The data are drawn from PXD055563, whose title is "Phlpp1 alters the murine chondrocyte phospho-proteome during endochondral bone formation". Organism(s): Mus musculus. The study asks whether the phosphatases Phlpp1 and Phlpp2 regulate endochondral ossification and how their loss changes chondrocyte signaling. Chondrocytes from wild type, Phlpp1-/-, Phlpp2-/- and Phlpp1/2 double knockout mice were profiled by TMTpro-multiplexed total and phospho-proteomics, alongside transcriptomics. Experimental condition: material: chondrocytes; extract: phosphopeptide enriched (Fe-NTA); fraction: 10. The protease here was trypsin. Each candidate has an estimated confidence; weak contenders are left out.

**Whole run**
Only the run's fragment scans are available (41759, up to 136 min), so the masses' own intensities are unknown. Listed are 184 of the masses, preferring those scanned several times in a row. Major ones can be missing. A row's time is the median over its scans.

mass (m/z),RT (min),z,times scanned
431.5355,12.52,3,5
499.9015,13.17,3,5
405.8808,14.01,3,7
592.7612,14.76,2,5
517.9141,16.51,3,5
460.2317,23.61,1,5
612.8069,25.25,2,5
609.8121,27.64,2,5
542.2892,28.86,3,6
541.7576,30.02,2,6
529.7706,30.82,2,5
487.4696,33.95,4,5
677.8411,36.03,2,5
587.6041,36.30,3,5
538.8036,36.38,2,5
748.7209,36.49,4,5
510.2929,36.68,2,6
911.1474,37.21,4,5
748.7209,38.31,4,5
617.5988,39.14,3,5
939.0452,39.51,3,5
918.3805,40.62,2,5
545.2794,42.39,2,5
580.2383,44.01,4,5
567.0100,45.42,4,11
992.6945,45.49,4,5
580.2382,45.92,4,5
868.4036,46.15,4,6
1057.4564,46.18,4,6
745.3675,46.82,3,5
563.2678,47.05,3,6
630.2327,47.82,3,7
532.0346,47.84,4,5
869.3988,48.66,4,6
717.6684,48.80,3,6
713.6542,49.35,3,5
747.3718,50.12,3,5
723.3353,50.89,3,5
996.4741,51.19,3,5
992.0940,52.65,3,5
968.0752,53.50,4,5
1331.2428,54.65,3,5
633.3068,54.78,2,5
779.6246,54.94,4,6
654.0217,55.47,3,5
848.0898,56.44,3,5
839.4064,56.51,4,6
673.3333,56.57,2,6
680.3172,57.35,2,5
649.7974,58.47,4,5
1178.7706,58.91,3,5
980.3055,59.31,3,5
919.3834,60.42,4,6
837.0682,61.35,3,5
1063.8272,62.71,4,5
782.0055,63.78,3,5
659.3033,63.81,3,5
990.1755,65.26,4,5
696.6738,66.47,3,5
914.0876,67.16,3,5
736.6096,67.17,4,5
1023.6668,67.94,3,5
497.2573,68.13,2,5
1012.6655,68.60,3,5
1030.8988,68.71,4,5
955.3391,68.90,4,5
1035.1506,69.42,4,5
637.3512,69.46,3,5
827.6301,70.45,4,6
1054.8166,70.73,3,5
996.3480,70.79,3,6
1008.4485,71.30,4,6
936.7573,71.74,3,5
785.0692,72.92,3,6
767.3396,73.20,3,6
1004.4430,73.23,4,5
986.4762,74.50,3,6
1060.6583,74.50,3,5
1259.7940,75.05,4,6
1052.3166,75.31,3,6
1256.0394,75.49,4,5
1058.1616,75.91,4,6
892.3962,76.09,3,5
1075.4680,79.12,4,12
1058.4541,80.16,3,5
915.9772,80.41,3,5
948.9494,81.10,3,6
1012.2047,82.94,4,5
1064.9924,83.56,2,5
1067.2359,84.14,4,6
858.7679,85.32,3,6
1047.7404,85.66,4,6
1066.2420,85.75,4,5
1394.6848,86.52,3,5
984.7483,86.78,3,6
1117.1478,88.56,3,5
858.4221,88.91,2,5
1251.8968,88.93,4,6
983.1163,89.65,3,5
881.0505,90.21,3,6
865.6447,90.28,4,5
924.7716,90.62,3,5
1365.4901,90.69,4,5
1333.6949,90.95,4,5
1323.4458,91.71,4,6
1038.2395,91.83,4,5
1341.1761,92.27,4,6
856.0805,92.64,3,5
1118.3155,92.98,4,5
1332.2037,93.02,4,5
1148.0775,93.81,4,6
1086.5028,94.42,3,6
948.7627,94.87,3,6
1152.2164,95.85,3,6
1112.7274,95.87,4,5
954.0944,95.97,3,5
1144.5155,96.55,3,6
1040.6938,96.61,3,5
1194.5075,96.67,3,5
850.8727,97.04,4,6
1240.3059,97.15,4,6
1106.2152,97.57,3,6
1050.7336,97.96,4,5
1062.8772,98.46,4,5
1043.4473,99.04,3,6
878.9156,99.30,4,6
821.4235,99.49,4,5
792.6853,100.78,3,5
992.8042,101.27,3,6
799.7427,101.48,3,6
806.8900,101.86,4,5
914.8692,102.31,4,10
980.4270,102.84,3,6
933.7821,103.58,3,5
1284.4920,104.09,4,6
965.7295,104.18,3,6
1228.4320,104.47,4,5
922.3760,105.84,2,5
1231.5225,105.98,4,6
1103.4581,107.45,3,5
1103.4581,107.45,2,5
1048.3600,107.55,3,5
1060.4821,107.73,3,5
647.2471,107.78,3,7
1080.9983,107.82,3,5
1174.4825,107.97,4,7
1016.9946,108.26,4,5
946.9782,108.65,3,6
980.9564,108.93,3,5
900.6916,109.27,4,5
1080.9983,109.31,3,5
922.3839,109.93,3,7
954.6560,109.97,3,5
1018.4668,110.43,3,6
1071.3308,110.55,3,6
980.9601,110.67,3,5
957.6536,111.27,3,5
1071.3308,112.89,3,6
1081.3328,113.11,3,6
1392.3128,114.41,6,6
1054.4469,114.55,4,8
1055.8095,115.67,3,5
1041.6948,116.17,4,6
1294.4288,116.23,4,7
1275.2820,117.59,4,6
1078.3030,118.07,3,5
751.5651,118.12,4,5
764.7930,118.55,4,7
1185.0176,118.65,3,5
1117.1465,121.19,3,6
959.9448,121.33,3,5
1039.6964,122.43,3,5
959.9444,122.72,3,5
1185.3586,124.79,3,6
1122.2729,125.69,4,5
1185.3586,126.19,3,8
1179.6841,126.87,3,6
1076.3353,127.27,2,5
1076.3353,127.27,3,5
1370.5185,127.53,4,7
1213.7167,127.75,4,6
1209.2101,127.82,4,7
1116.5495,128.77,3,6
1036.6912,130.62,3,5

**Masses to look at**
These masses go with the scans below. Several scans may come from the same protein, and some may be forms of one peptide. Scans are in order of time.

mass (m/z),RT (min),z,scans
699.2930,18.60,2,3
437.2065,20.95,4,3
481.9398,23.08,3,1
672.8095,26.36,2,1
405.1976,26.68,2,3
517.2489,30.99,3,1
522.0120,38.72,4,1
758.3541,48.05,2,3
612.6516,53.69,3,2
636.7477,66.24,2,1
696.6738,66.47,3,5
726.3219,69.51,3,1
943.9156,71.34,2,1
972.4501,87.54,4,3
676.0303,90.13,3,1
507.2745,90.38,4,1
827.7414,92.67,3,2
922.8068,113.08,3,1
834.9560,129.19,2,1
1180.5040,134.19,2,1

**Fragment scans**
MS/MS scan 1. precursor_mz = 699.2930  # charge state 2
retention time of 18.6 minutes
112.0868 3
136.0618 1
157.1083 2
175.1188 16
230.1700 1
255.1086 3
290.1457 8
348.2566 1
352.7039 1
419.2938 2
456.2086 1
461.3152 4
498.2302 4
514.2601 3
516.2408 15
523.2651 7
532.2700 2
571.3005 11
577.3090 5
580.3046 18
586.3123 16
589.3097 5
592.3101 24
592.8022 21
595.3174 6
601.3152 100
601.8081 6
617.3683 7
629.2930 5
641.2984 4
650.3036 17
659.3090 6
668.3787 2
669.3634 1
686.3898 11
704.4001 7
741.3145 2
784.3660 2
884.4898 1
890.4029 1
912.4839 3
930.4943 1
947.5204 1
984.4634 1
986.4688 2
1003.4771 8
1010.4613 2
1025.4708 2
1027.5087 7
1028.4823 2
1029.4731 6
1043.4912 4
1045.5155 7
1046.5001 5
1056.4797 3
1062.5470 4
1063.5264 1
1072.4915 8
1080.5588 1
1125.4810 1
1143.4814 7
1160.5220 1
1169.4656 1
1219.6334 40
Peak annotations:
| m/z | ion |
|---|---|
| 175.1188 | y1 |
| 290.1457 | y2 |
| 516.2408 | y4 |
| 461.3152 | b1 |
| 157.1083 | y1-H2O |
| 498.2302 | y4-H2O |
| 617.3683 | b3-H3PO4 |
| 784.3660 | b4-H3PO4 |
| 1010.4613 | b6-H3PO4 |
| 1125.4810 | b7-H3PO4 |
| 650.3036 | prec-H3PO4^2 |
| 112.0868 | Imm-R-NH3 |
Best hit: [TMTpro]-RSS[Phospho]S[Phospho]PEDR (55%); else [TMTpro]-RS[Phospho]SS[Phospho]PEDR (45%)
The peaks do not settle the modification site.
From: Pre-mRNA-splicing factor CWC22 homolog (Cwc22, Q8C5N3)

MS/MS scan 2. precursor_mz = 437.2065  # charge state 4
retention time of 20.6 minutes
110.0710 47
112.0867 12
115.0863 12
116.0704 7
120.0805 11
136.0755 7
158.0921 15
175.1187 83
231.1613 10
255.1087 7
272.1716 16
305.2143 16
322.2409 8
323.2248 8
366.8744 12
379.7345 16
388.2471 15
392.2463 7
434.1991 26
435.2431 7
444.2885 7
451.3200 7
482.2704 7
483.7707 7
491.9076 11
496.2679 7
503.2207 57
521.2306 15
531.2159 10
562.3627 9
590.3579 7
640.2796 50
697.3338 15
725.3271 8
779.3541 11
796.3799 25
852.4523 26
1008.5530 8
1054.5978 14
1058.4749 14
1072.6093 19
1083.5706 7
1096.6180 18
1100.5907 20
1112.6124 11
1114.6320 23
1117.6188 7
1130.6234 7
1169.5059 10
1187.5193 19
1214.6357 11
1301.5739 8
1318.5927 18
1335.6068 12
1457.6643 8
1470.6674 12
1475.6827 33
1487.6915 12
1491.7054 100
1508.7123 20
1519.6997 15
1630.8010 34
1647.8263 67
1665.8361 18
Peak annotations:
| m/z | ion |
|---|---|
| 175.1187 | y1 |
| 434.1991 | y4 |
| 231.1613 | b1^2 |
| 590.3579 | b2 |
| 852.4523 | b4 |
| 1008.5530 | b5 |
| 158.0921 | y1-NH3 |
| 503.2207 | y5-H3PO4 |
| 640.2796 | y6-H3PO4 |
| 796.3799 | y7-H3PO4 |
| 1058.4749 | y9-H3PO4 |
| 1187.5193 | y10-H3PO4 |
| 496.2679 | b5-NH3^2 |
| 1214.6357 | b7-H3PO4 |
| 562.3627 | a2 |
| 110.0710 | Imm-H |
| 112.0867 | Imm-R-NH3 |
| 120.0805 | Imm-F |
| 305.2143 | cleaved tag |
Best hit: [TMTpro]-REFDRHS[Phospho]GSDR (98%)
From: SERPINE1 mRNA-binding protein 1 (Serbp1, Q9CY58)

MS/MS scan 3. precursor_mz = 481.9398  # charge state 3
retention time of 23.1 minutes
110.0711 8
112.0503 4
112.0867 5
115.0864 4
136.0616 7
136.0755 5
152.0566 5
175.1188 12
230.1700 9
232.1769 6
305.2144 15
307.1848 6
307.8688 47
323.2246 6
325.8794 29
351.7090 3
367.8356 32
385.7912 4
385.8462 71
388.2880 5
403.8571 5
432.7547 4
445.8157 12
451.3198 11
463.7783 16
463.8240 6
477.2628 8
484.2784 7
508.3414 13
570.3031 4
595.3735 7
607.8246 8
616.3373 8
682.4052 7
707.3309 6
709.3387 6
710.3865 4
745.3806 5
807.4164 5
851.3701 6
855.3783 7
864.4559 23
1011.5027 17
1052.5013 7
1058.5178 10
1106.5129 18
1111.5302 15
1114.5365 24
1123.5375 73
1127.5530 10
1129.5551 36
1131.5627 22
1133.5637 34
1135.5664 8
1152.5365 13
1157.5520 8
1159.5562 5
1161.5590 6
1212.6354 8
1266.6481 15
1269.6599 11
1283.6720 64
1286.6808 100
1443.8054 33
Peak annotations:
| m/z | ion |
|---|---|
| 451.3198 | y1 |
| 508.3414 | y2 |
| 595.3735 | y3 |
| 682.4052 | y4 |
| 484.2784 | y6^2 |
| 477.2628 | b2 |
| 616.3373 | b3-NH3 |
| 745.3806 | b4-NH3 |
| 1443.8054 | prec |
| 112.0867 | Imm-R-NH3 |
| 305.2144 | cleaved tag |
Best hit: [TMTpro]-GDRESSGK[TMTpro] (90%)
From: Transmembrane emp24 domain-containing protein 2 (Tmed2, Q9R0Q3)

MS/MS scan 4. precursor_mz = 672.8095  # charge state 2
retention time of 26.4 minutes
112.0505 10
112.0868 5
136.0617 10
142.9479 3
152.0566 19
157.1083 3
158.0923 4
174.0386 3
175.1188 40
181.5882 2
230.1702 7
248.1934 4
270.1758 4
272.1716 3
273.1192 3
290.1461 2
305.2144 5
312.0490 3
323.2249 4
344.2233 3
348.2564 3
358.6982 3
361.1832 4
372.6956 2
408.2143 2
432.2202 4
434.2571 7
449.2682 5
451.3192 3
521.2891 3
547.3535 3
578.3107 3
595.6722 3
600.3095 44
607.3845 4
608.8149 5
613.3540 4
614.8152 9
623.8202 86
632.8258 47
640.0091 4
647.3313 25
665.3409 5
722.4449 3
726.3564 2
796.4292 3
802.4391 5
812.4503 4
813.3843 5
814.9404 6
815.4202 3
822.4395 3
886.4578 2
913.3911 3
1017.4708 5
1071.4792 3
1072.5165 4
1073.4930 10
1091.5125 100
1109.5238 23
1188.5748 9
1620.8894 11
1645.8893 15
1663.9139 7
Peak annotations:
| m/z | ion |
|---|---|
| 175.1188 | y1 |
| 290.1461 | y2 |
| 361.1832 | y3 |
| 432.2202 | y4 |
| 600.3095 | y6 |
| 434.2571 | b1 |
| 521.2891 | b2 |
| 578.3107 | b3 |
| 913.3911 | b6 |
| 157.1083 | y1-H2O |
| 158.0923 | y1-NH3 |
| 273.1192 | y2-NH3 |
| 726.3564 | y8-H3PO4 |
| 813.3843 | y9-H3PO4 |
| 647.3313 | b4-H3PO4 |
| 815.4202 | b6-H3PO4 |
| 886.4578 | b7-H3PO4 |
| 1072.5165 | b9-H3PO4 |
| 623.8202 | prec-H3PO4^2 |
| 112.0868 | Imm-R-NH3 |
| 305.2144 | cleaved tag |
Best hit: [TMTpro]-ESGS[Phospho]PAAADR (99%)
From: Methionine-R-sulfoxide reductase B3, mitochondrial (Msrb3, Q8BU85)

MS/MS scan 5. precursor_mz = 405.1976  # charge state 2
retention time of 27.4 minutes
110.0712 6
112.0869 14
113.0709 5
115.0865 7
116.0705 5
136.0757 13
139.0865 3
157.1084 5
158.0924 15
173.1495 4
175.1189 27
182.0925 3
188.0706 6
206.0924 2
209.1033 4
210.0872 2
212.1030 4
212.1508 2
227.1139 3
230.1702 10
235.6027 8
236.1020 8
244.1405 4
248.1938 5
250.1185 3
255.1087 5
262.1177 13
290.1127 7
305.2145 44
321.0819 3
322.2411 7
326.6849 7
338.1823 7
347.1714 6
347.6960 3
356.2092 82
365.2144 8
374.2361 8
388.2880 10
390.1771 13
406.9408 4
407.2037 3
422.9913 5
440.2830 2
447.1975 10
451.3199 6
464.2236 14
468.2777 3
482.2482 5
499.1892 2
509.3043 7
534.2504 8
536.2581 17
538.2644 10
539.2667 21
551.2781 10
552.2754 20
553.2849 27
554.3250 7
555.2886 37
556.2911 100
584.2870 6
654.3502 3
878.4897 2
Peak annotations: nothing assigned
Best hit: not identified

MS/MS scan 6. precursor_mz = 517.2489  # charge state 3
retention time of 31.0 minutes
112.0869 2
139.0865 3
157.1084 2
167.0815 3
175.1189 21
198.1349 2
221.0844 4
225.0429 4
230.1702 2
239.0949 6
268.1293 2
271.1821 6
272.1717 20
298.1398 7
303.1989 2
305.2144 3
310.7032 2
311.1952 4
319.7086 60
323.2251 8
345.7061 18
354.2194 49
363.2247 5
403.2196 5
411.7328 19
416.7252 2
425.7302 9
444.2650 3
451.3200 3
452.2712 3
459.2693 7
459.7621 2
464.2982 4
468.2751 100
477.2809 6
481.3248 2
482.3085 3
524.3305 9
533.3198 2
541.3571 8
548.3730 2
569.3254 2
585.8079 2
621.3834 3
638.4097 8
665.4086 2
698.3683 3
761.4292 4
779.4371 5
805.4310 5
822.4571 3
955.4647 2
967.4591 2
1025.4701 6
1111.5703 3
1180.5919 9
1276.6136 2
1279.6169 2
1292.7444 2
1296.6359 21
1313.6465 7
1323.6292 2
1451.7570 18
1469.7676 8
Peak annotations:
| m/z | ion |
|---|---|
| 175.1189 | y1 |
| 272.1717 | y2 |
| 298.1398 | y4^2 |
| 468.2751 | b1 |
| 569.3254 | b2 |
| 698.3683 | b3 |
| 955.4647 | b5 |
| 1111.5703 | b6 |
| 157.1084 | y1-H2O |
| 1180.5919 | b7-H3PO4 |
| 112.0869 | Imm-R-NH3 |
| 305.2144 | cleaved tag |
Best hit: [TMTpro]-YTEQERS[Phospho]PR (99%)
From: Pre-mRNA-splicing factor CWC22 homolog (Cwc22, Q8C5N3)

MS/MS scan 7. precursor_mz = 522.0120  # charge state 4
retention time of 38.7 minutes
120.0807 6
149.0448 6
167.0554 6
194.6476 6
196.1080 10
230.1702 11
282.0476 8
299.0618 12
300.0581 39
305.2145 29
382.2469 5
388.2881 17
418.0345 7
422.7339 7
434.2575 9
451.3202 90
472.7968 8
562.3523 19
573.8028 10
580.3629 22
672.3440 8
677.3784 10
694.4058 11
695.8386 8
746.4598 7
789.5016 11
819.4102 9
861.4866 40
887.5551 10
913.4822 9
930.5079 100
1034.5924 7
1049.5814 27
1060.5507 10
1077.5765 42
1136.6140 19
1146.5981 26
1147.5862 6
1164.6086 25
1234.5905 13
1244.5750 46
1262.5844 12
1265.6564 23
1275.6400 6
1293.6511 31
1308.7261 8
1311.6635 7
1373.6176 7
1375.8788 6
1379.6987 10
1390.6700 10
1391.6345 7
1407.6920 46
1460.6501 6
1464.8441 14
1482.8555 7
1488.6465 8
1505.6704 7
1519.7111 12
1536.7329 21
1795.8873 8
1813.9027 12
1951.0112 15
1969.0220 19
Peak annotations:
| m/z | ion |
|---|---|
| 451.3202 | y1 |
| 580.3629 | y2 |
| 694.4058 | y3 |
| 434.2575 | b1 |
| 746.4598 | b3 |
| 861.4866 | b4 |
| 1262.5844 | b7 |
| 1391.6345 | b8 |
| 1505.6704 | b9 |
| 562.3523 | y2-H2O |
| 677.3784 | y3-NH3 |
| 422.7339 | b4-NH3^2 |
| 930.5079 | b5-H3PO4 |
| 1077.5765 | b6-H3PO4 |
| 1164.6086 | b7-H3PO4 |
| 1244.5750 | b7-H2O |
| 1293.6511 | b8-H3PO4 |
| 1373.6176 | b8-H2O |
| 1407.6920 | b9-H3PO4 |
| 1488.6465 | b9-NH3 |
| 1536.7329 | b10-H3PO4 |
| 1234.5905 | a7 |
| 120.0807 | Imm-F |
| 305.2145 | cleaved tag |
Best hit: [TMTpro]-ERRDS[Phospho]FSENEK[TMTpro] (65%); else [TMTpro]-ERRDSFS[Phospho]ENEK[TMTpro] (35%)
The peaks do not settle the modification site.
From: Pre-mRNA-splicing factor CWC22 homolog (Cwc22, Q8C5N3)

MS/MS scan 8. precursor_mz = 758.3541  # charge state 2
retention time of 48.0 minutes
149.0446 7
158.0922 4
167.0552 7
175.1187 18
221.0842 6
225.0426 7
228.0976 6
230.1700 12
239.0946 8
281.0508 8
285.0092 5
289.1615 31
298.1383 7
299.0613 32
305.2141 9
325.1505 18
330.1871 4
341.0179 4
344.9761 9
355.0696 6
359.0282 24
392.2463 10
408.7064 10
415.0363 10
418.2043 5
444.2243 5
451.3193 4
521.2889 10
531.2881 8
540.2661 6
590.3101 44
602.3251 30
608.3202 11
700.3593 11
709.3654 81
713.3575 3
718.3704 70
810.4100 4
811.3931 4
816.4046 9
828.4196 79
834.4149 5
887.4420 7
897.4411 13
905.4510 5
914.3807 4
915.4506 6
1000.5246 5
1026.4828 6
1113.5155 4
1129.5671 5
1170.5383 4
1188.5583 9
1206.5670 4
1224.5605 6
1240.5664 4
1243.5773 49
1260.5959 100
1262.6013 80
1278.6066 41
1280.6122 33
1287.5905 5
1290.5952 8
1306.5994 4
Peak annotations:
| m/z | ion |
|---|---|
| 175.1187 | y1 |
| 289.1615 | y2 |
| 418.2043 | y3 |
| 531.2881 | y4 |
| 602.3251 | y5 |
| 828.4196 | y7 |
| 392.2463 | b1 |
| 521.2889 | b2 |
| 914.3807 | b5 |
| 158.0922 | y1-NH3 |
| 713.3575 | y6-H2O |
| 810.4100 | y7-H2O |
| 811.3931 | y7-NH3 |
| 897.4411 | y8-H3PO4 |
| 1026.4828 | y9-H3PO4 |
| 590.3101 | b3-H3PO4 |
| 816.4046 | b5-H3PO4 |
| 887.4420 | b6-H3PO4 |
| 1000.5246 | b7-H3PO4 |
| 1129.5671 | b8-H3PO4 |
| 709.3654 | prec-H3PO4^2 |
| 298.1383 | int(PEA) |
| 540.2661 | int(PEALE) |
| 305.2141 | cleaved tag |
Best hit: [TMTpro]-SES[Phospho]PEALENR (99%)
From: Arf-GAP with SH3 domain, ANK repeat and PH domain-containing protein 3 (Asap3, Q5U464)

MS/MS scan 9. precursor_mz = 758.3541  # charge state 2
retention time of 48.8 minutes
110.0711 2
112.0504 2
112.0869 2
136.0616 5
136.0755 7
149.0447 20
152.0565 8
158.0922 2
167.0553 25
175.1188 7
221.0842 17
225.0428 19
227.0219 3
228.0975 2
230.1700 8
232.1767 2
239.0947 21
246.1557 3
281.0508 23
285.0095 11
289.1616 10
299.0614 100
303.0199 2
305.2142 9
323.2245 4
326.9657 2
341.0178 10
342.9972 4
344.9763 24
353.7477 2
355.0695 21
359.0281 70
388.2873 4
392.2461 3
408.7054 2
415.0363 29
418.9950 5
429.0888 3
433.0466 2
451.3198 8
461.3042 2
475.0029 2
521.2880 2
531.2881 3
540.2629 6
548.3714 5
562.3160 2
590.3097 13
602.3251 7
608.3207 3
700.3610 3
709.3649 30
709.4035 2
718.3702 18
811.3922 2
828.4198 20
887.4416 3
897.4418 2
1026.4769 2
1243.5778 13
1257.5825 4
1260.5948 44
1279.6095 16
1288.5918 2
The same precursor as scan 8. Recurring here: that scan's b1, b2, y1, y2, y4, y5 and y7.
Peak annotations:
| m/z | ion |
|---|---|
| 175.1188 | y1 |
| 289.1616 | y2 |
| 531.2881 | y4 |
| 602.3251 | y5 |
| 828.4198 | y7 |
| 392.2461 | b1 |
| 521.2880 | b2 |
| 158.0922 | y1-NH3 |
| 811.3922 | y7-NH3 |
| 897.4418 | y8-H3PO4 |
| 1026.4769 | y9-H3PO4 |
| 590.3097 | b3-H3PO4 |
| 887.4416 | b6-H3PO4 |
| 709.3649 | prec-H3PO4^2 |
| 112.0869 | Imm-R-NH3 |
| 305.2142 | cleaved tag |
Best hit: [TMTpro]-SES[Phospho]PEALENR (90%)
From: Arf-GAP with SH3 domain, ANK repeat and PH domain-containing protein 3 (Asap3, Q5U464)

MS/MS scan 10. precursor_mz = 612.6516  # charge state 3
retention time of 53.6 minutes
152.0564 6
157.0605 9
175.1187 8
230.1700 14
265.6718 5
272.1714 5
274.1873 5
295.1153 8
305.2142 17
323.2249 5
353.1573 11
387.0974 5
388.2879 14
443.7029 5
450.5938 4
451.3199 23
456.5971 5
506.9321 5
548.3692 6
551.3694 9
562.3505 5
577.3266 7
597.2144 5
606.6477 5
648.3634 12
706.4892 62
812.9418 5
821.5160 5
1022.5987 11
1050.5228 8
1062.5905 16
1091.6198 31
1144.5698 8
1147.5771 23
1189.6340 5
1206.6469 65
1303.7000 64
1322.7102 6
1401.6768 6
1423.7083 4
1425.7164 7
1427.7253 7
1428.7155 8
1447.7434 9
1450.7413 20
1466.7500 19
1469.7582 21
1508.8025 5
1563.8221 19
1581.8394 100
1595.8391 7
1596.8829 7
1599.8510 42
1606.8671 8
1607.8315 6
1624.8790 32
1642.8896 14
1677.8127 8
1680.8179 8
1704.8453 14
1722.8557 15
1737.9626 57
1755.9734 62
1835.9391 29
Peak annotations:
| m/z | ion |
|---|---|
| 443.7029 | b4^2 |
| 1447.7434 | b6 |
| 1704.8453 | b9 |
| 265.6718 | b2-H3PO4^2 |
| 1606.8671 | b9-H3PO4 |
| 606.6477 | prec-H2O^3 |
| 1835.9391 | prec |
| 305.2142 | cleaved tag |
Best hit: [TMTpro]-RS[Phospho]EEK[TMTpro]EAGEI (90%)
From: Putative RNA-binding protein Luc7-like 1 (Luc7l, Q9CYI4)

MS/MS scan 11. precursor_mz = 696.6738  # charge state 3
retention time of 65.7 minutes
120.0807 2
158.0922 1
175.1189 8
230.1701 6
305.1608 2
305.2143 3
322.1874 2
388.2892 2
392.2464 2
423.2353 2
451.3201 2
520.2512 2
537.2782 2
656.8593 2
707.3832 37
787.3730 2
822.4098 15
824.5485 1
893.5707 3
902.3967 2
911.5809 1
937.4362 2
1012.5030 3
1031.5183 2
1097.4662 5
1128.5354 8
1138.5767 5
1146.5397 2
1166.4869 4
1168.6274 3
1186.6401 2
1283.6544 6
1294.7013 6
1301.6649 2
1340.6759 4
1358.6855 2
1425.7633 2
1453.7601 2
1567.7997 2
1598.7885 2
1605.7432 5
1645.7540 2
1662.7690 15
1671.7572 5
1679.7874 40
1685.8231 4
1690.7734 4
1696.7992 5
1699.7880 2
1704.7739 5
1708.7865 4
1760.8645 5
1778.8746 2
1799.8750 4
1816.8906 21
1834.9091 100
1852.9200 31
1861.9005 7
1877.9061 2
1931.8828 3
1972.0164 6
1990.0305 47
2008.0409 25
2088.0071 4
Peak annotations:
| m/z | ion |
|---|---|
| 175.1189 | y1 |
| 322.1874 | y2 |
| 423.2353 | y3 |
| 537.2782 | y4 |
| 707.3832 | y6 |
| 822.4098 | y7 |
| 937.4362 | y8 |
| 1097.4662 | y9 |
| 392.2464 | b1 |
| 824.5485 | b2 |
| 158.0922 | y1-NH3 |
| 305.1608 | y2-NH3 |
| 520.2512 | y4-NH3 |
| 1166.4869 | y10-H3PO4 |
| 1598.7885 | y11-H3PO4 |
| 893.5707 | b3-H3PO4 |
| 1168.6274 | b5-H3PO4 |
| 1283.6544 | b6-H3PO4 |
| 1340.6759 | b7-H3PO4 |
| 1453.7601 | b8-H3PO4 |
| 1567.7997 | b9-H3PO4 |
| 2088.0071 | prec |
| 120.0807 | Imm-F |
| 305.2143 | cleaved tag |
Best hit: [TMTpro]-SK[TMTpro]S[Phospho]C[Carbamidomethyl]DDGLNTFR (99%)
From: Rho GTPase-activating protein 23 (Arhgap23, Q69ZH9)

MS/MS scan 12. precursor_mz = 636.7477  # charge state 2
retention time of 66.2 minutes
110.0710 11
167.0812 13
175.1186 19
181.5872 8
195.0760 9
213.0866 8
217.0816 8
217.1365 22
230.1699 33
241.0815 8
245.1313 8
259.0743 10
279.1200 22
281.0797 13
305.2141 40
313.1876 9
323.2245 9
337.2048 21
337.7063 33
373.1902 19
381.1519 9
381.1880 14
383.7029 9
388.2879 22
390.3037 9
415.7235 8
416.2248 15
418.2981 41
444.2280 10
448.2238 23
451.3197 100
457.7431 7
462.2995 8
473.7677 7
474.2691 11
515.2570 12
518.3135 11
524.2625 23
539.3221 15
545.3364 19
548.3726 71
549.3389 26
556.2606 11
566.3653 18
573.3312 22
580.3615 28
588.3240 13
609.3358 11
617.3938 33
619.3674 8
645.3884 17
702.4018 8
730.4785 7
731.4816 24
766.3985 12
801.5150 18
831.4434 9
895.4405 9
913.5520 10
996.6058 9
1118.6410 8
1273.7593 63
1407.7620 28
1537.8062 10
Peak annotations:
| m/z | ion |
|---|---|
| 281.0797 | y2 |
| 418.2981 | b1 |
| 549.3389 | b2 |
| 217.0816 | y2-CH4SO |
| 390.3037 | a1 |
| 305.2141 | cleaved tag |
Best hit: [TMTpro]-LMS[Phospho]M[Oxidation]EM[Oxidation]D (90%)
From: Prostaglandin F2 receptor negative regulator (Ptgfrn, Q9WV91)

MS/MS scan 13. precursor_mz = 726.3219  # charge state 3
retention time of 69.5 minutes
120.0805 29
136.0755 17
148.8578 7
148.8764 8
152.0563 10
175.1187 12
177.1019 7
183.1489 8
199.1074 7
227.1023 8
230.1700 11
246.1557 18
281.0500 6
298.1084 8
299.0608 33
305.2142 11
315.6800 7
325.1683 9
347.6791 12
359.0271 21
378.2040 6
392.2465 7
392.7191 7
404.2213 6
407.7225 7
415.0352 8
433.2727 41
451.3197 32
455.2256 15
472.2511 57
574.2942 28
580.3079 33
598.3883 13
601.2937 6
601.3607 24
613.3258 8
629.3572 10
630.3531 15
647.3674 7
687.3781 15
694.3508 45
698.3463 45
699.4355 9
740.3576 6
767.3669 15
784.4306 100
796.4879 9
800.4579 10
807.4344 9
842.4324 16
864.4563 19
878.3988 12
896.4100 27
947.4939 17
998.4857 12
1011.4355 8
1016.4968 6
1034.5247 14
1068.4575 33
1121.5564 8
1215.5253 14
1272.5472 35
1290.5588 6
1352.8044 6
Peak annotations:
| m/z | ion |
|---|---|
| 175.1187 | y1 |
| 246.1557 | y2 |
| 472.2511 | y4 |
| 601.2937 | y5 |
| 698.3463 | y6 |
| 433.2727 | b1 |
| 580.3079 | b2 |
| 694.3508 | b3 |
| 807.4344 | b4 |
| 864.4563 | b5 |
| 455.2256 | y4-NH3 |
| 767.3669 | y7-H3PO4 |
| 896.4100 | y8-H3PO4 |
| 1011.4355 | y9-H3PO4 |
| 1068.4575 | y10-H3PO4 |
| 1215.5253 | y11-H3PO4 |
| 1272.5472 | y12-H3PO4 |
| 630.3531 | b3-CH4SO |
| 800.4579 | b5-CH4SO |
| 199.1074 | int(PE-CO) |
| 227.1023 | int(PE) |
| 120.0805 | Imm-F |
| 305.2142 | cleaved tag |
Best hit: [TMTpro]-QM[Oxidation]NLGFGDES[Phospho]PEPEAR (99%)
From: Rho GTPase-activating protein 23 (Arhgap23, Q69ZH9)

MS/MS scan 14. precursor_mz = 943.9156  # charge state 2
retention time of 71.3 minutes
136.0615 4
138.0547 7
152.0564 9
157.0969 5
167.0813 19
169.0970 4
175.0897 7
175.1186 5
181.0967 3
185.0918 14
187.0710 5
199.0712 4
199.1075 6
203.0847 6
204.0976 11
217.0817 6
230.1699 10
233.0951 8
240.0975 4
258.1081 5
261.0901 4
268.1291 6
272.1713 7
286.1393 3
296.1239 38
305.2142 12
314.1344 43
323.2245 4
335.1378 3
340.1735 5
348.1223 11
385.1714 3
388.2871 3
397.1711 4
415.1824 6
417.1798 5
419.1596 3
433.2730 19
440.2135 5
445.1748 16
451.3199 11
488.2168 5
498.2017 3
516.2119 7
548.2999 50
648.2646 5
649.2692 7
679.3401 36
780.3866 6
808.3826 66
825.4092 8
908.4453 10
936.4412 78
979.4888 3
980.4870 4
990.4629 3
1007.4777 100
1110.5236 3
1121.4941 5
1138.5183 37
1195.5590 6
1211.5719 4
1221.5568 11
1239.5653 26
Peak annotations:
| m/z | ion |
|---|---|
| 204.0976 | y2 |
| 335.1378 | y3 |
| 648.2646 | y6 |
| 433.2730 | b1 |
| 548.2999 | b2 |
| 679.3401 | b3 |
| 808.3826 | b4 |
| 936.4412 | b5 |
| 1007.4777 | b6 |
| 1138.5183 | b7 |
| 1239.5653 | b8 |
| 187.0710 | y2-NH3 |
| 1121.4941 | b7-NH3 |
| 1221.5568 | b8-H2O |
| 780.3866 | a4 |
| 908.4453 | a5 |
| 979.4888 | a6 |
| 1110.5236 | a7 |
| 1211.5719 | a8 |
| 157.0969 | int(PS-CO) |
| 167.0813 | int(PS-H2O) |
| 175.0897 | int(AM-CO) |
| 181.0967 | int(TP-H2O) |
| 185.0918 | int(PS) |
| 199.0712 | int(SE-H2O) |
| 199.1075 | int(TP) |
| 203.0847 | int(AM) |
| 217.0817 | int(SE) |
| 233.0951 | int(MT) |
| 240.0975 | int(EQ-H2O) |
| 258.1081 | int(EQ) |
| 261.0901 | int(ME) |
| 268.1291 | int(TPS-H2O) |
| 286.1393 | int(TPS) |
| 296.1239 | int(PSE-H2O) |
| 314.1344 | int(PSE) |
| 348.1223 | int(SEM) |
| 415.1824 | int(TPSE) |
| 417.1798 | int(MTPS) |
| 419.1596 | int(SEMA) |
| 445.1748 | int(PSEM) |
| 516.2119 | int(PSEMA) |
| 305.2142 | cleaved tag |
| 980.4870 | a6 isotope |
Best hit: [TMTpro]-QDMEQAMTPSEMAN (99%)
From: ADP-ribosylation factor-like protein 1 (Arl1, P61211)

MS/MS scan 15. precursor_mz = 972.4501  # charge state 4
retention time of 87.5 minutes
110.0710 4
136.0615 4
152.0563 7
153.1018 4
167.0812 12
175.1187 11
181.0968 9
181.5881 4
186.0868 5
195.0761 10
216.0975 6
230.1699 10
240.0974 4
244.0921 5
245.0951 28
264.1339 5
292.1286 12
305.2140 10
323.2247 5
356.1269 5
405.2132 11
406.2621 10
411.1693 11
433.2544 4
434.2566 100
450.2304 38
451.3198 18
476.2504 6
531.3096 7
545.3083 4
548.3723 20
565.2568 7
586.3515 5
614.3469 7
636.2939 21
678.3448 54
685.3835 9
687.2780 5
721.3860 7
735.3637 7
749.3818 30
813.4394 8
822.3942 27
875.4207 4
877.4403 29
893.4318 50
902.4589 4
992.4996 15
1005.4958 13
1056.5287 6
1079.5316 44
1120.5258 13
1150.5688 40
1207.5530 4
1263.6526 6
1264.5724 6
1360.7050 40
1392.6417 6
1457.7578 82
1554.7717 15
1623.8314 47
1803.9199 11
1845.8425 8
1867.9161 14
Peak annotations:
| m/z | ion |
|---|---|
| 175.1187 | y1 |
| 450.2304 | y4 |
| 565.2568 | y5 |
| 636.2939 | y6 |
| 735.3637 | y7 |
| 822.3942 | y8 |
| 893.4318 | y9 |
| 992.4996 | y10 |
| 1079.5316 | y11 |
| 1150.5688 | y12 |
| 1263.6526 | y13 |
| 1360.7050 | y14 |
| 1457.7578 | y15 |
| 434.2566 | b1 |
| 531.3096 | b2 |
| 678.3448 | b3 |
| 749.3818 | b4 |
| 877.4403 | b5 |
| 1005.4958 | b6 |
| 1120.5258 | b7 |
| 1207.5530 | b8 |
| 1264.5724 | b9 |
| 1392.6417 | b10 |
| 875.4207 | y9-H2O |
| 1623.8314 | y17-H3PO4 |
| 1867.9161 | y19-H3PO4 |
| 614.3469 | b3-CH4SO |
| 685.3835 | b4-CH4SO |
| 813.4394 | b5-CH4SO |
| 1056.5287 | b7-CH4SO |
| 406.2621 | a1 |
| 721.3860 | a4 |
| 186.0868 | int(GQ) |
| 216.0975 | int(NT) |
| 244.0921 | int(QD) |
| 245.0951 | int(PM[Oxidation]) |
| 687.2780 | int(PM[Oxidation]AQQD) |
| 305.2140 | cleaved tag |
Best hit: [TMTpro]-EPM[Oxidation]AQQDSGQNTSVQPM[Oxidation]PS[Phospho]PPLASVASVADSSTR (98%)
From: Death domain-associated protein 6 (Daxx, O35613)

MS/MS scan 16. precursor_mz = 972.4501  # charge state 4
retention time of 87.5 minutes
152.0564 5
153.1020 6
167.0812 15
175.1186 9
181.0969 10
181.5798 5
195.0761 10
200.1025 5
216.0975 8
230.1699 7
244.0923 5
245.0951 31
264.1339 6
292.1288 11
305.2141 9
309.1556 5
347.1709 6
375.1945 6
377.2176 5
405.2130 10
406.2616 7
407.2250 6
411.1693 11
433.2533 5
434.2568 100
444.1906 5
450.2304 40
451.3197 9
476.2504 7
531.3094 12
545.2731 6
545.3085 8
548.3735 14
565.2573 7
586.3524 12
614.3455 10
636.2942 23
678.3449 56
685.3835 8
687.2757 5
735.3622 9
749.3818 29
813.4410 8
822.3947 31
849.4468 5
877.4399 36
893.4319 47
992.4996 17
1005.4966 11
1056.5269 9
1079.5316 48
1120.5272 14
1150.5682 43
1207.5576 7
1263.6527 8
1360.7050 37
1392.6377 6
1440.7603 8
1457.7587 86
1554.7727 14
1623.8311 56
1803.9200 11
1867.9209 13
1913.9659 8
The same precursor as scan 15 and at about the same time. The peaks in common include that scan's y8, y9, y10, y11, y12, y13, y14 and y15.
Peak annotations:
| m/z | ion |
|---|---|
| 175.1186 | y1 |
| 450.2304 | y4 |
| 565.2573 | y5 |
| 636.2942 | y6 |
| 735.3622 | y7 |
| 822.3947 | y8 |
| 893.4319 | y9 |
| 992.4996 | y10 |
| 1079.5316 | y11 |
| 1150.5682 | y12 |
| 1263.6527 | y13 |
| 1360.7050 | y14 |
| 1457.7587 | y15 |
| 434.2568 | b1 |
| 531.3094 | b2 |
| 678.3449 | b3 |
| 749.3818 | b4 |
| 877.4399 | b5 |
| 1005.4966 | b6 |
| 1120.5272 | b7 |
| 1207.5576 | b8 |
| 1392.6377 | b10 |
| 1623.8311 | y17-H3PO4 |
| 1867.9209 | y19-H3PO4 |
| 614.3455 | b3-CH4SO |
| 685.3835 | b4-CH4SO |
| 813.4410 | b5-CH4SO |
| 1056.5269 | b7-CH4SO |
| 406.2616 | a1 |
| 849.4468 | a5 |
| 200.1025 | int(AQ) |
| 216.0975 | int(NT) |
| 244.0923 | int(QD) |
| 245.0951 | int(PM[Oxidation]) |
| 444.1906 | int(PM[Oxidation]AQ) |
| 687.2757 | int(PM[Oxidation]AQQD) |
| 305.2141 | cleaved tag |
Best hit: [TMTpro]-EPM[Oxidation]AQQDSGQNTSVQPM[Oxidation]PS[Phospho]PPLASVASVADSSTR (98%)
From: Death domain-associated protein 6 (Daxx, O35613)

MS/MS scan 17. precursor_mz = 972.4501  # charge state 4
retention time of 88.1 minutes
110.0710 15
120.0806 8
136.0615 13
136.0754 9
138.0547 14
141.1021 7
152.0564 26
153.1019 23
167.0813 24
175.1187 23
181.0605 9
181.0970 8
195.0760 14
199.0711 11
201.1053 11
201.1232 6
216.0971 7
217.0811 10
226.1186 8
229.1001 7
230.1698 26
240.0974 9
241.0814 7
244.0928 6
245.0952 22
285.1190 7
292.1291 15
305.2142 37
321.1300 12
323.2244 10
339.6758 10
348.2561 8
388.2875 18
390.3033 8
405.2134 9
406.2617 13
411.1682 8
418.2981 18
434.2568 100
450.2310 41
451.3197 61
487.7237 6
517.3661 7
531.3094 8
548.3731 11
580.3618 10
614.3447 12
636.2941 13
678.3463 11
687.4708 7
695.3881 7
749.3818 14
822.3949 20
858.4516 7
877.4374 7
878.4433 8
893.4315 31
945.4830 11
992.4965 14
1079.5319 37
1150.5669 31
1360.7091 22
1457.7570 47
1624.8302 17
Peak annotations:
| m/z | ion |
|---|---|
| 175.1187 | y1 |
| 450.2310 | y4 |
| 636.2941 | y6 |
| 822.3949 | y8 |
| 893.4315 | y9 |
| 992.4965 | y10 |
| 1079.5319 | y11 |
| 1150.5669 | y12 |
| 1360.7091 | y14 |
| 1457.7570 | y15 |
| 434.2568 | b1 |
| 531.3094 | b2 |
| 678.3463 | b3 |
| 749.3818 | b4 |
| 877.4374 | b5 |
| 1624.8302 | y17-NH3 |
| 614.3447 | b3-CH4SO |
| 406.2617 | a1 |
| 216.0971 | int(NT) |
| 226.1186 | int(QP) |
| 244.0928 | int(QD) |
| 245.0952 | int(PM[Oxidation]) |
| 305.2142 | cleaved tag |
| 878.4433 | b5 isotope |
Best hit: [TMTpro]-EPM[Oxidation]AQQDS[Phospho]GQNTSVQPM[Oxidation]PSPPLASVASVADSSTR (35%); else [TMTpro]-EPM[Oxidation]AQQDSGQNTSVQPM[Oxidation]PS[Phospho]PPLASVASVADSSTR (25%); else [TMTpro]-EPM[Oxidation]AQQDSGQNTS[Phospho]VQPM[Oxidation]PSPPLASVASVADSSTR (15%); else [TMTpro]-EPM[Oxidation]AQQDSGQNT[Phospho]SVQPM[Oxidation]PSPPLASVASVADSSTR (10%)
The peaks do not settle the modification site.
From: Death domain-associated protein 6 (Daxx, O35613)

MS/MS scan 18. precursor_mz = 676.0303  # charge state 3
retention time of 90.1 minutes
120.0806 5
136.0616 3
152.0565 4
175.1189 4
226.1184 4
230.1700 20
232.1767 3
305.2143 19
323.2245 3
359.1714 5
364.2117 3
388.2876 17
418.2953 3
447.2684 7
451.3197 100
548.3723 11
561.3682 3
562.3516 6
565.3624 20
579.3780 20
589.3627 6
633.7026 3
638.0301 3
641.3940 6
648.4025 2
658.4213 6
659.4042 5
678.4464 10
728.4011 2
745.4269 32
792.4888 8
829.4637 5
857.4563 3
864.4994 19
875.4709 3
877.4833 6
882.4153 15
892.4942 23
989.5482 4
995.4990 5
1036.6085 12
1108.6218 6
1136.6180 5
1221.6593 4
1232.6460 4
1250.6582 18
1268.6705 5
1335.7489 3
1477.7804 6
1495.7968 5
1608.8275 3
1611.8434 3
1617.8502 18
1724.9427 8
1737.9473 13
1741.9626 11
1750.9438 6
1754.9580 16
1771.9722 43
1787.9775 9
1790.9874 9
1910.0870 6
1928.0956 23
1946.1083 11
Peak annotations:
| m/z | ion |
|---|---|
| 451.3197 | y1 |
| 565.3624 | y2 |
| 678.4464 | y3 |
| 792.4888 | y4 |
| 1036.6085 | y6 |
| 745.4269 | b4-H3PO4 |
| 892.4942 | b5-H3PO4 |
| 989.5482 | b6-H3PO4 |
| 1136.6180 | b7-H3PO4 |
| 1250.6582 | b8-H3PO4 |
| 1477.7804 | b10-H3PO4 |
| 359.1714 | int(PFN) |
| 120.0806 | Imm-F |
| 305.2143 | cleaved tag |
Best hit: [TMTpro]-RQSS[Phospho]FPFNLNK[TMTpro] (70%); else [TMTpro]-RQS[Phospho]SFPFNLNK[TMTpro] (25%)
The peaks do not settle the modification site.
From: Serine/threonine-protein phosphatase 2A 56 kDa regulatory subunit (Ppp2r5d, Q7TNL5)

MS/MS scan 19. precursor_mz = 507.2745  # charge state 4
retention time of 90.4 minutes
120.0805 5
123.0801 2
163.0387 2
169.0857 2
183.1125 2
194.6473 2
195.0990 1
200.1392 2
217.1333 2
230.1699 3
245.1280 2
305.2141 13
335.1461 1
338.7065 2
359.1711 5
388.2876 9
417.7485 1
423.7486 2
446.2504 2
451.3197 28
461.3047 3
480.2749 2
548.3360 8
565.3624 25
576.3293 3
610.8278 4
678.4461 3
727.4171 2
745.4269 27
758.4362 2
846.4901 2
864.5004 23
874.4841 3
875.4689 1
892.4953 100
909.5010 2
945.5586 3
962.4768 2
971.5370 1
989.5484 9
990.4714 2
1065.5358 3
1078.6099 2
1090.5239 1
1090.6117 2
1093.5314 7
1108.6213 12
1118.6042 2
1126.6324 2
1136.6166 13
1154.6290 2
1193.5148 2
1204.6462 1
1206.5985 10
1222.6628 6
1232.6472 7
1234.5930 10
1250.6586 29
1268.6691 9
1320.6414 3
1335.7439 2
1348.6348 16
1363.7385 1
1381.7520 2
Peak annotations:
| m/z | ion |
|---|---|
| 451.3197 | y1 |
| 565.3624 | y2 |
| 678.4461 | y3 |
| 338.7065 | b3^2 |
| 990.4714 | b5 |
| 1234.5930 | b7 |
| 1348.6348 | b8 |
| 548.3360 | y2-NH3 |
| 745.4269 | b4-H3PO4 |
| 892.4953 | b5-H3PO4 |
| 989.5484 | b6-H3PO4 |
| 1136.6166 | b7-H3PO4 |
| 1250.6586 | b8-H3PO4 |
| 1363.7385 | b9-H3PO4 |
| 962.4768 | a5 |
| 1206.5985 | a7 |
| 1320.6414 | a8 |
| 217.1333 | int(FP-CO) |
| 245.1280 | int(FP) |
| 359.1711 | int(PFN) |
| 120.0805 | Imm-F |
| 305.2141 | cleaved tag |
Best hit: [TMTpro]-RQSS[Phospho]FPFNLNK[TMTpro] (90%); else [TMTpro]-RQS[Phospho]SFPFNLNK[TMTpro] (10%)
The peaks do not settle the modification site.
From: Serine/threonine-protein phosphatase 2A 56 kDa regulatory subunit (Ppp2r5d, Q7TNL5)

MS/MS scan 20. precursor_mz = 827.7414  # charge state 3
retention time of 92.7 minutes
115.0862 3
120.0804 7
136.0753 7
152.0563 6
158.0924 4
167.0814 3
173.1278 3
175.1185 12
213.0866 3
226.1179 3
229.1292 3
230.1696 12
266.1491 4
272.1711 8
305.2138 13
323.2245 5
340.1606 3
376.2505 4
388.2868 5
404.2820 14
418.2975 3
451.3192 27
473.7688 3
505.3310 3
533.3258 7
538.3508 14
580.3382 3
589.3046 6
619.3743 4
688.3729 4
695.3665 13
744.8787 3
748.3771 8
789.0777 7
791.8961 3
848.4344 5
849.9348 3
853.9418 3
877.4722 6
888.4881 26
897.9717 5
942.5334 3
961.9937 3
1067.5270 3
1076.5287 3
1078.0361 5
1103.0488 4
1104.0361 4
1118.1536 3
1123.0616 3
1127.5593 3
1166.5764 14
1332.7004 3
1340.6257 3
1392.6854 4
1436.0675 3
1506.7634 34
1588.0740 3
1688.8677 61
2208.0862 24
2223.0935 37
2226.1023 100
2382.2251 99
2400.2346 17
Peak annotations:
| m/z | ion |
|---|---|
| 175.1185 | y1 |
| 589.3046 | y5 |
| 688.3729 | y6 |
| 888.4881 | y8 |
| 1166.5764 | y10 |
| 1506.7634 | y13 |
| 580.3382 | b2 |
| 695.3665 | b3 |
| 158.0924 | y1-NH3 |
| 229.1292 | y2-NH3 |
| 1392.6854 | y12-NH3 |
| 744.8787 | y13-H2O^2 |
| 1688.8677 | y15-H3PO4 |
| 877.4722 | b5-H3PO4 |
| 748.3771 | b10-H3PO4^2 |
| 791.8961 | b11-H3PO4^2 |
| 848.4344 | b12-H3PO4^2 |
| 897.9717 | b13-H3PO4^2 |
| 961.9937 | b14-H3PO4^2 |
| 120.0804 | Imm-F |
| 136.0753 | Imm-Y |
| 305.2138 | cleaved tag |
Best hit: [TMTpro]-FQDLS[Phospho]PSRYDSLVQSQAR (98%)
From: CDK5 regulatory subunit-associated protein 2 (Cdk5rap2, Q8K389)

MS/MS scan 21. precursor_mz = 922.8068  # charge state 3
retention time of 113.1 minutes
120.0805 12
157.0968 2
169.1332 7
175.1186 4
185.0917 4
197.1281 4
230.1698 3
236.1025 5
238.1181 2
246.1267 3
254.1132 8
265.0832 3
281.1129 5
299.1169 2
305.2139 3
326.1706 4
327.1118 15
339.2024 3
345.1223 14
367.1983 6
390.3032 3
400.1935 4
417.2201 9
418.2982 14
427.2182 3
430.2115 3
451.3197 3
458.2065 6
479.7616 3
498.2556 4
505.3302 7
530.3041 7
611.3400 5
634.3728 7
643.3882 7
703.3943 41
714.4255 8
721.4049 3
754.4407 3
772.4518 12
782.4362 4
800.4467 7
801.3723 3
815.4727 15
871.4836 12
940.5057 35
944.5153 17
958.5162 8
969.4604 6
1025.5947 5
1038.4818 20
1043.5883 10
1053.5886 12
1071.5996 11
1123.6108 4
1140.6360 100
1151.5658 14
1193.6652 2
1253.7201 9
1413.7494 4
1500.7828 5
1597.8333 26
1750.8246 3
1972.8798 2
Peak annotations:
| m/z | ion |
|---|---|
| 175.1186 | y1 |
| 417.2201 | y3 |
| 530.3041 | y4 |
| 643.3882 | y5 |
| 714.4255 | y6 |
| 815.4727 | y7 |
| 944.5153 | y8 |
| 1043.5883 | y9 |
| 1140.6360 | y10 |
| 1253.7201 | y11 |
| 1413.7494 | y12 |
| 1500.7828 | y13 |
| 1597.8333 | y14 |
| 418.2982 | b1 |
| 505.3302 | b2 |
| 634.3728 | b3 |
| 801.3723 | b4 |
| 969.4604 | b6 |
| 400.1935 | y3-NH3 |
| 1123.6108 | y10-NH3 |
| 703.3943 | b4-H3PO4 |
| 800.4467 | b5-H3PO4 |
| 871.4836 | b6-H3PO4 |
| 958.5162 | b7-H3PO4 |
| 1038.4818 | b7-H2O |
| 1071.5996 | b8-H3PO4 |
| 1151.5658 | b8-H2O |
| 390.3032 | a1 |
| 157.0968 | int(PS-CO) |
| 169.1332 | int(PV-CO) |
| 185.0917 | int(PS) |
| 197.1281 | int(PV) |
| 326.1706 | int(PVE) |
| 327.1118 | int(PSC[Carbamidomethyl]-H2O) |
| 345.1223 | int(PSC[Carbamidomethyl]) |
| 427.2182 | int(PVET) |
| 458.2065 | int(LPSC[Carbamidomethyl]) |
| 498.2556 | int(PVETA) |
| 611.3400 | int(PVETAL) |
| 305.2139 | cleaved tag |
Best hit: [TMTpro]-LSES[Phospho]PASLPSC[Carbamidomethyl]LPVETALINQR (99%)
From: Autophagy related 2A (Atg2a, F6V3Y9)

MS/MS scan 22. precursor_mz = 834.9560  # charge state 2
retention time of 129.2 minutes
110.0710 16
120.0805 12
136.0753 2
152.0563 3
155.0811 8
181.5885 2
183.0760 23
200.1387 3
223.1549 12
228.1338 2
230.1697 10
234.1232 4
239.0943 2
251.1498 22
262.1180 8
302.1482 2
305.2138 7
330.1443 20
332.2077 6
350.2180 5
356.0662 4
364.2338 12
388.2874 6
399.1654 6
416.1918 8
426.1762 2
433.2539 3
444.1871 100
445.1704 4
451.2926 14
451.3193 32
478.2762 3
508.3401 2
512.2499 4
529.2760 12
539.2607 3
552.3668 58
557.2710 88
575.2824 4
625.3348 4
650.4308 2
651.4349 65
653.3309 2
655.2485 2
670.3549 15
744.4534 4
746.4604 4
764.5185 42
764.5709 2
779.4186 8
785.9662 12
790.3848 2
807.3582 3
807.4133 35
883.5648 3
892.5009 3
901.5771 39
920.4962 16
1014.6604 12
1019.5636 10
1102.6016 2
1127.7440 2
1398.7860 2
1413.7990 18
Peak annotations:
| m/z | ion |
|---|---|
| 451.3193 | y1 |
| 552.3668 | y2 |
| 651.4349 | y3 |
| 764.5185 | y4 |
| 901.5771 | y5 |
| 451.2926 | y5^2 |
| 1014.6604 | y6 |
| 1127.7440 | y7 |
| 655.2485 | b5 |
| 883.5648 | y5-H2O |
| 183.0760 | b2-H3PO4 |
| 330.1443 | b3-H3PO4 |
| 444.1871 | b4-H3PO4 |
| 557.2710 | b5-H3PO4 |
| 670.3549 | b6-H3PO4 |
| 807.4133 | b7-H3PO4 |
| 920.4962 | b8-H3PO4 |
| 1019.5636 | b9-H3PO4 |
| 785.9662 | prec-H3PO4^2 |
| 200.1387 | int(NL-CO) |
| 223.1549 | int(LH-CO) |
| 228.1338 | int(NL) |
| 234.1232 | int(FN-CO) |
| 251.1498 | int(LH) |
| 262.1180 | int(FN) |
| 350.2180 | int(HLV) |
| 364.2338 | int(LLH) |
| 478.2762 | int(NLLH) |
| 110.0710 | Imm-H |
| 120.0805 | Imm-F |
| 305.2138 | cleaved tag |
Best hit: [Acetyl]-S[Phospho]AFNLLHLVTK[TMTpro] (99%)
From: Methionine-R-sulfoxide reductase B3, mitochondrial (Msrb3, Q8BU85)

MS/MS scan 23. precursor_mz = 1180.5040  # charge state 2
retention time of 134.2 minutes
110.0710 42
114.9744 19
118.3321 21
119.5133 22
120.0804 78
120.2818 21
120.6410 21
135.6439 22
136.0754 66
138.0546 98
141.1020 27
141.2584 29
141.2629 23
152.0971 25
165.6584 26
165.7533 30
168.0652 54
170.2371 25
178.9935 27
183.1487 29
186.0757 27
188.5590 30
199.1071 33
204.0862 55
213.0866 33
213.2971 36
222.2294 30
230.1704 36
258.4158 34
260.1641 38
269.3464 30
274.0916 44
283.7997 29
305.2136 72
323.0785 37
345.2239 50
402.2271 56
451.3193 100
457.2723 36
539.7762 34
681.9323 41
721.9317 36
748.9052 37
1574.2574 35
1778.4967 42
Peak annotations: nothing assigned
Best hit: not identified

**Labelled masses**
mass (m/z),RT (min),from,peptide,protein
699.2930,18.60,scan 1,[TMTpro]-RSS[Phospho]S[Phospho]PEDR (site uncertain),Cwc22
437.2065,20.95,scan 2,[TMTpro]-REFDRHS[Phospho]GSDR,Serbp1
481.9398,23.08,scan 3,[TMTpro]-GDRESSGK[TMTpro],Tmed2
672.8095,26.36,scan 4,[TMTpro]-ESGS[Phospho]PAAADR,Msrb3
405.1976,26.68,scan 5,no label,-
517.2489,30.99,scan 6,[TMTpro]-YTEQERS[Phospho]PR,Cwc22
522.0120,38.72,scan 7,[TMTpro]-ERRDS[Phospho]FSENEK[TMTpro] (site uncertain),Cwc22
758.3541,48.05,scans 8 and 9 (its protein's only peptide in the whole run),[TMTpro]-SES[Phospho]PEALENR,Asap3 (rests on one peptide)
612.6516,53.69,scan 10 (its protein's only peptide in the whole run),[TMTpro]-RS[Phospho]EEK[TMTpro]EAGEI,Luc7l (rests on one peptide)
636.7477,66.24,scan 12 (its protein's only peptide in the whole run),[TMTpro]-LMS[Phospho]M[Oxidation]EM[Oxidation]D,Ptgfrn (rests on one peptide)
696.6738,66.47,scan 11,[TMTpro]-SK[TMTpro]S[Phospho]C[Carbamidomethyl]DDGLNTFR,Arhgap23
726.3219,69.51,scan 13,[TMTpro]-QM[Oxidation]NLGFGDES[Phospho]PEPEAR,Arhgap23
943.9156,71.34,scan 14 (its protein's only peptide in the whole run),[TMTpro]-QDMEQAMTPSEMAN,Arl1 (rests on one peptide)
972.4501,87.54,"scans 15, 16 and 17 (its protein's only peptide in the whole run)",[TMTpro]-EPM[Oxidation]AQQDSGQNTSVQPM[Oxidation]PS[Phospho]PPLASVASVADSSTR,Daxx (rests on one peptide)
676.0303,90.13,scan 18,[TMTpro]-RQSS[Phospho]FPFNLNK[TMTpro] (site uncertain),Ppp2r5d
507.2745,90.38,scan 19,[TMTpro]-RQSS[Phospho]FPFNLNK[TMTpro] (site uncertain),Ppp2r5d
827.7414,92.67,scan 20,[TMTpro]-FQDLS[Phospho]PSRYDSLVQSQAR,Cdk5rap2
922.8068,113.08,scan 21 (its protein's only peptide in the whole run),[TMTpro]-LSES[Phospho]PASLPSC[Carbamidomethyl]LPVETALINQR,Atg2a (rests on one peptide)
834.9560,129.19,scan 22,[Acetyl]-S[Phospho]AFNLLHLVTK[TMTpro],Msrb3
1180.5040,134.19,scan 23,no label,-

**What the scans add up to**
- Scans 1, 6 and 7: 3 peptides of Pre-mRNA-splicing factor CWC22 homolog (Cwc22, Q8C5N3). These scans cover residues 24-40 and 825-835 of its 908 residues.
- Scans 4 and 22: 2 peptides of Methionine-R-sulfoxide reductase B3, mitochondrial (Msrb3, Q8BU85). These scans cover residues 69-79 and 241-250 of its 253 residues.
- Scans 11 and 13: 2 peptides of Rho GTPase-activating protein 23 (Arhgap23, Q69ZH9). These scans cover residues 506-521 and 617-628 of its 1483 residues.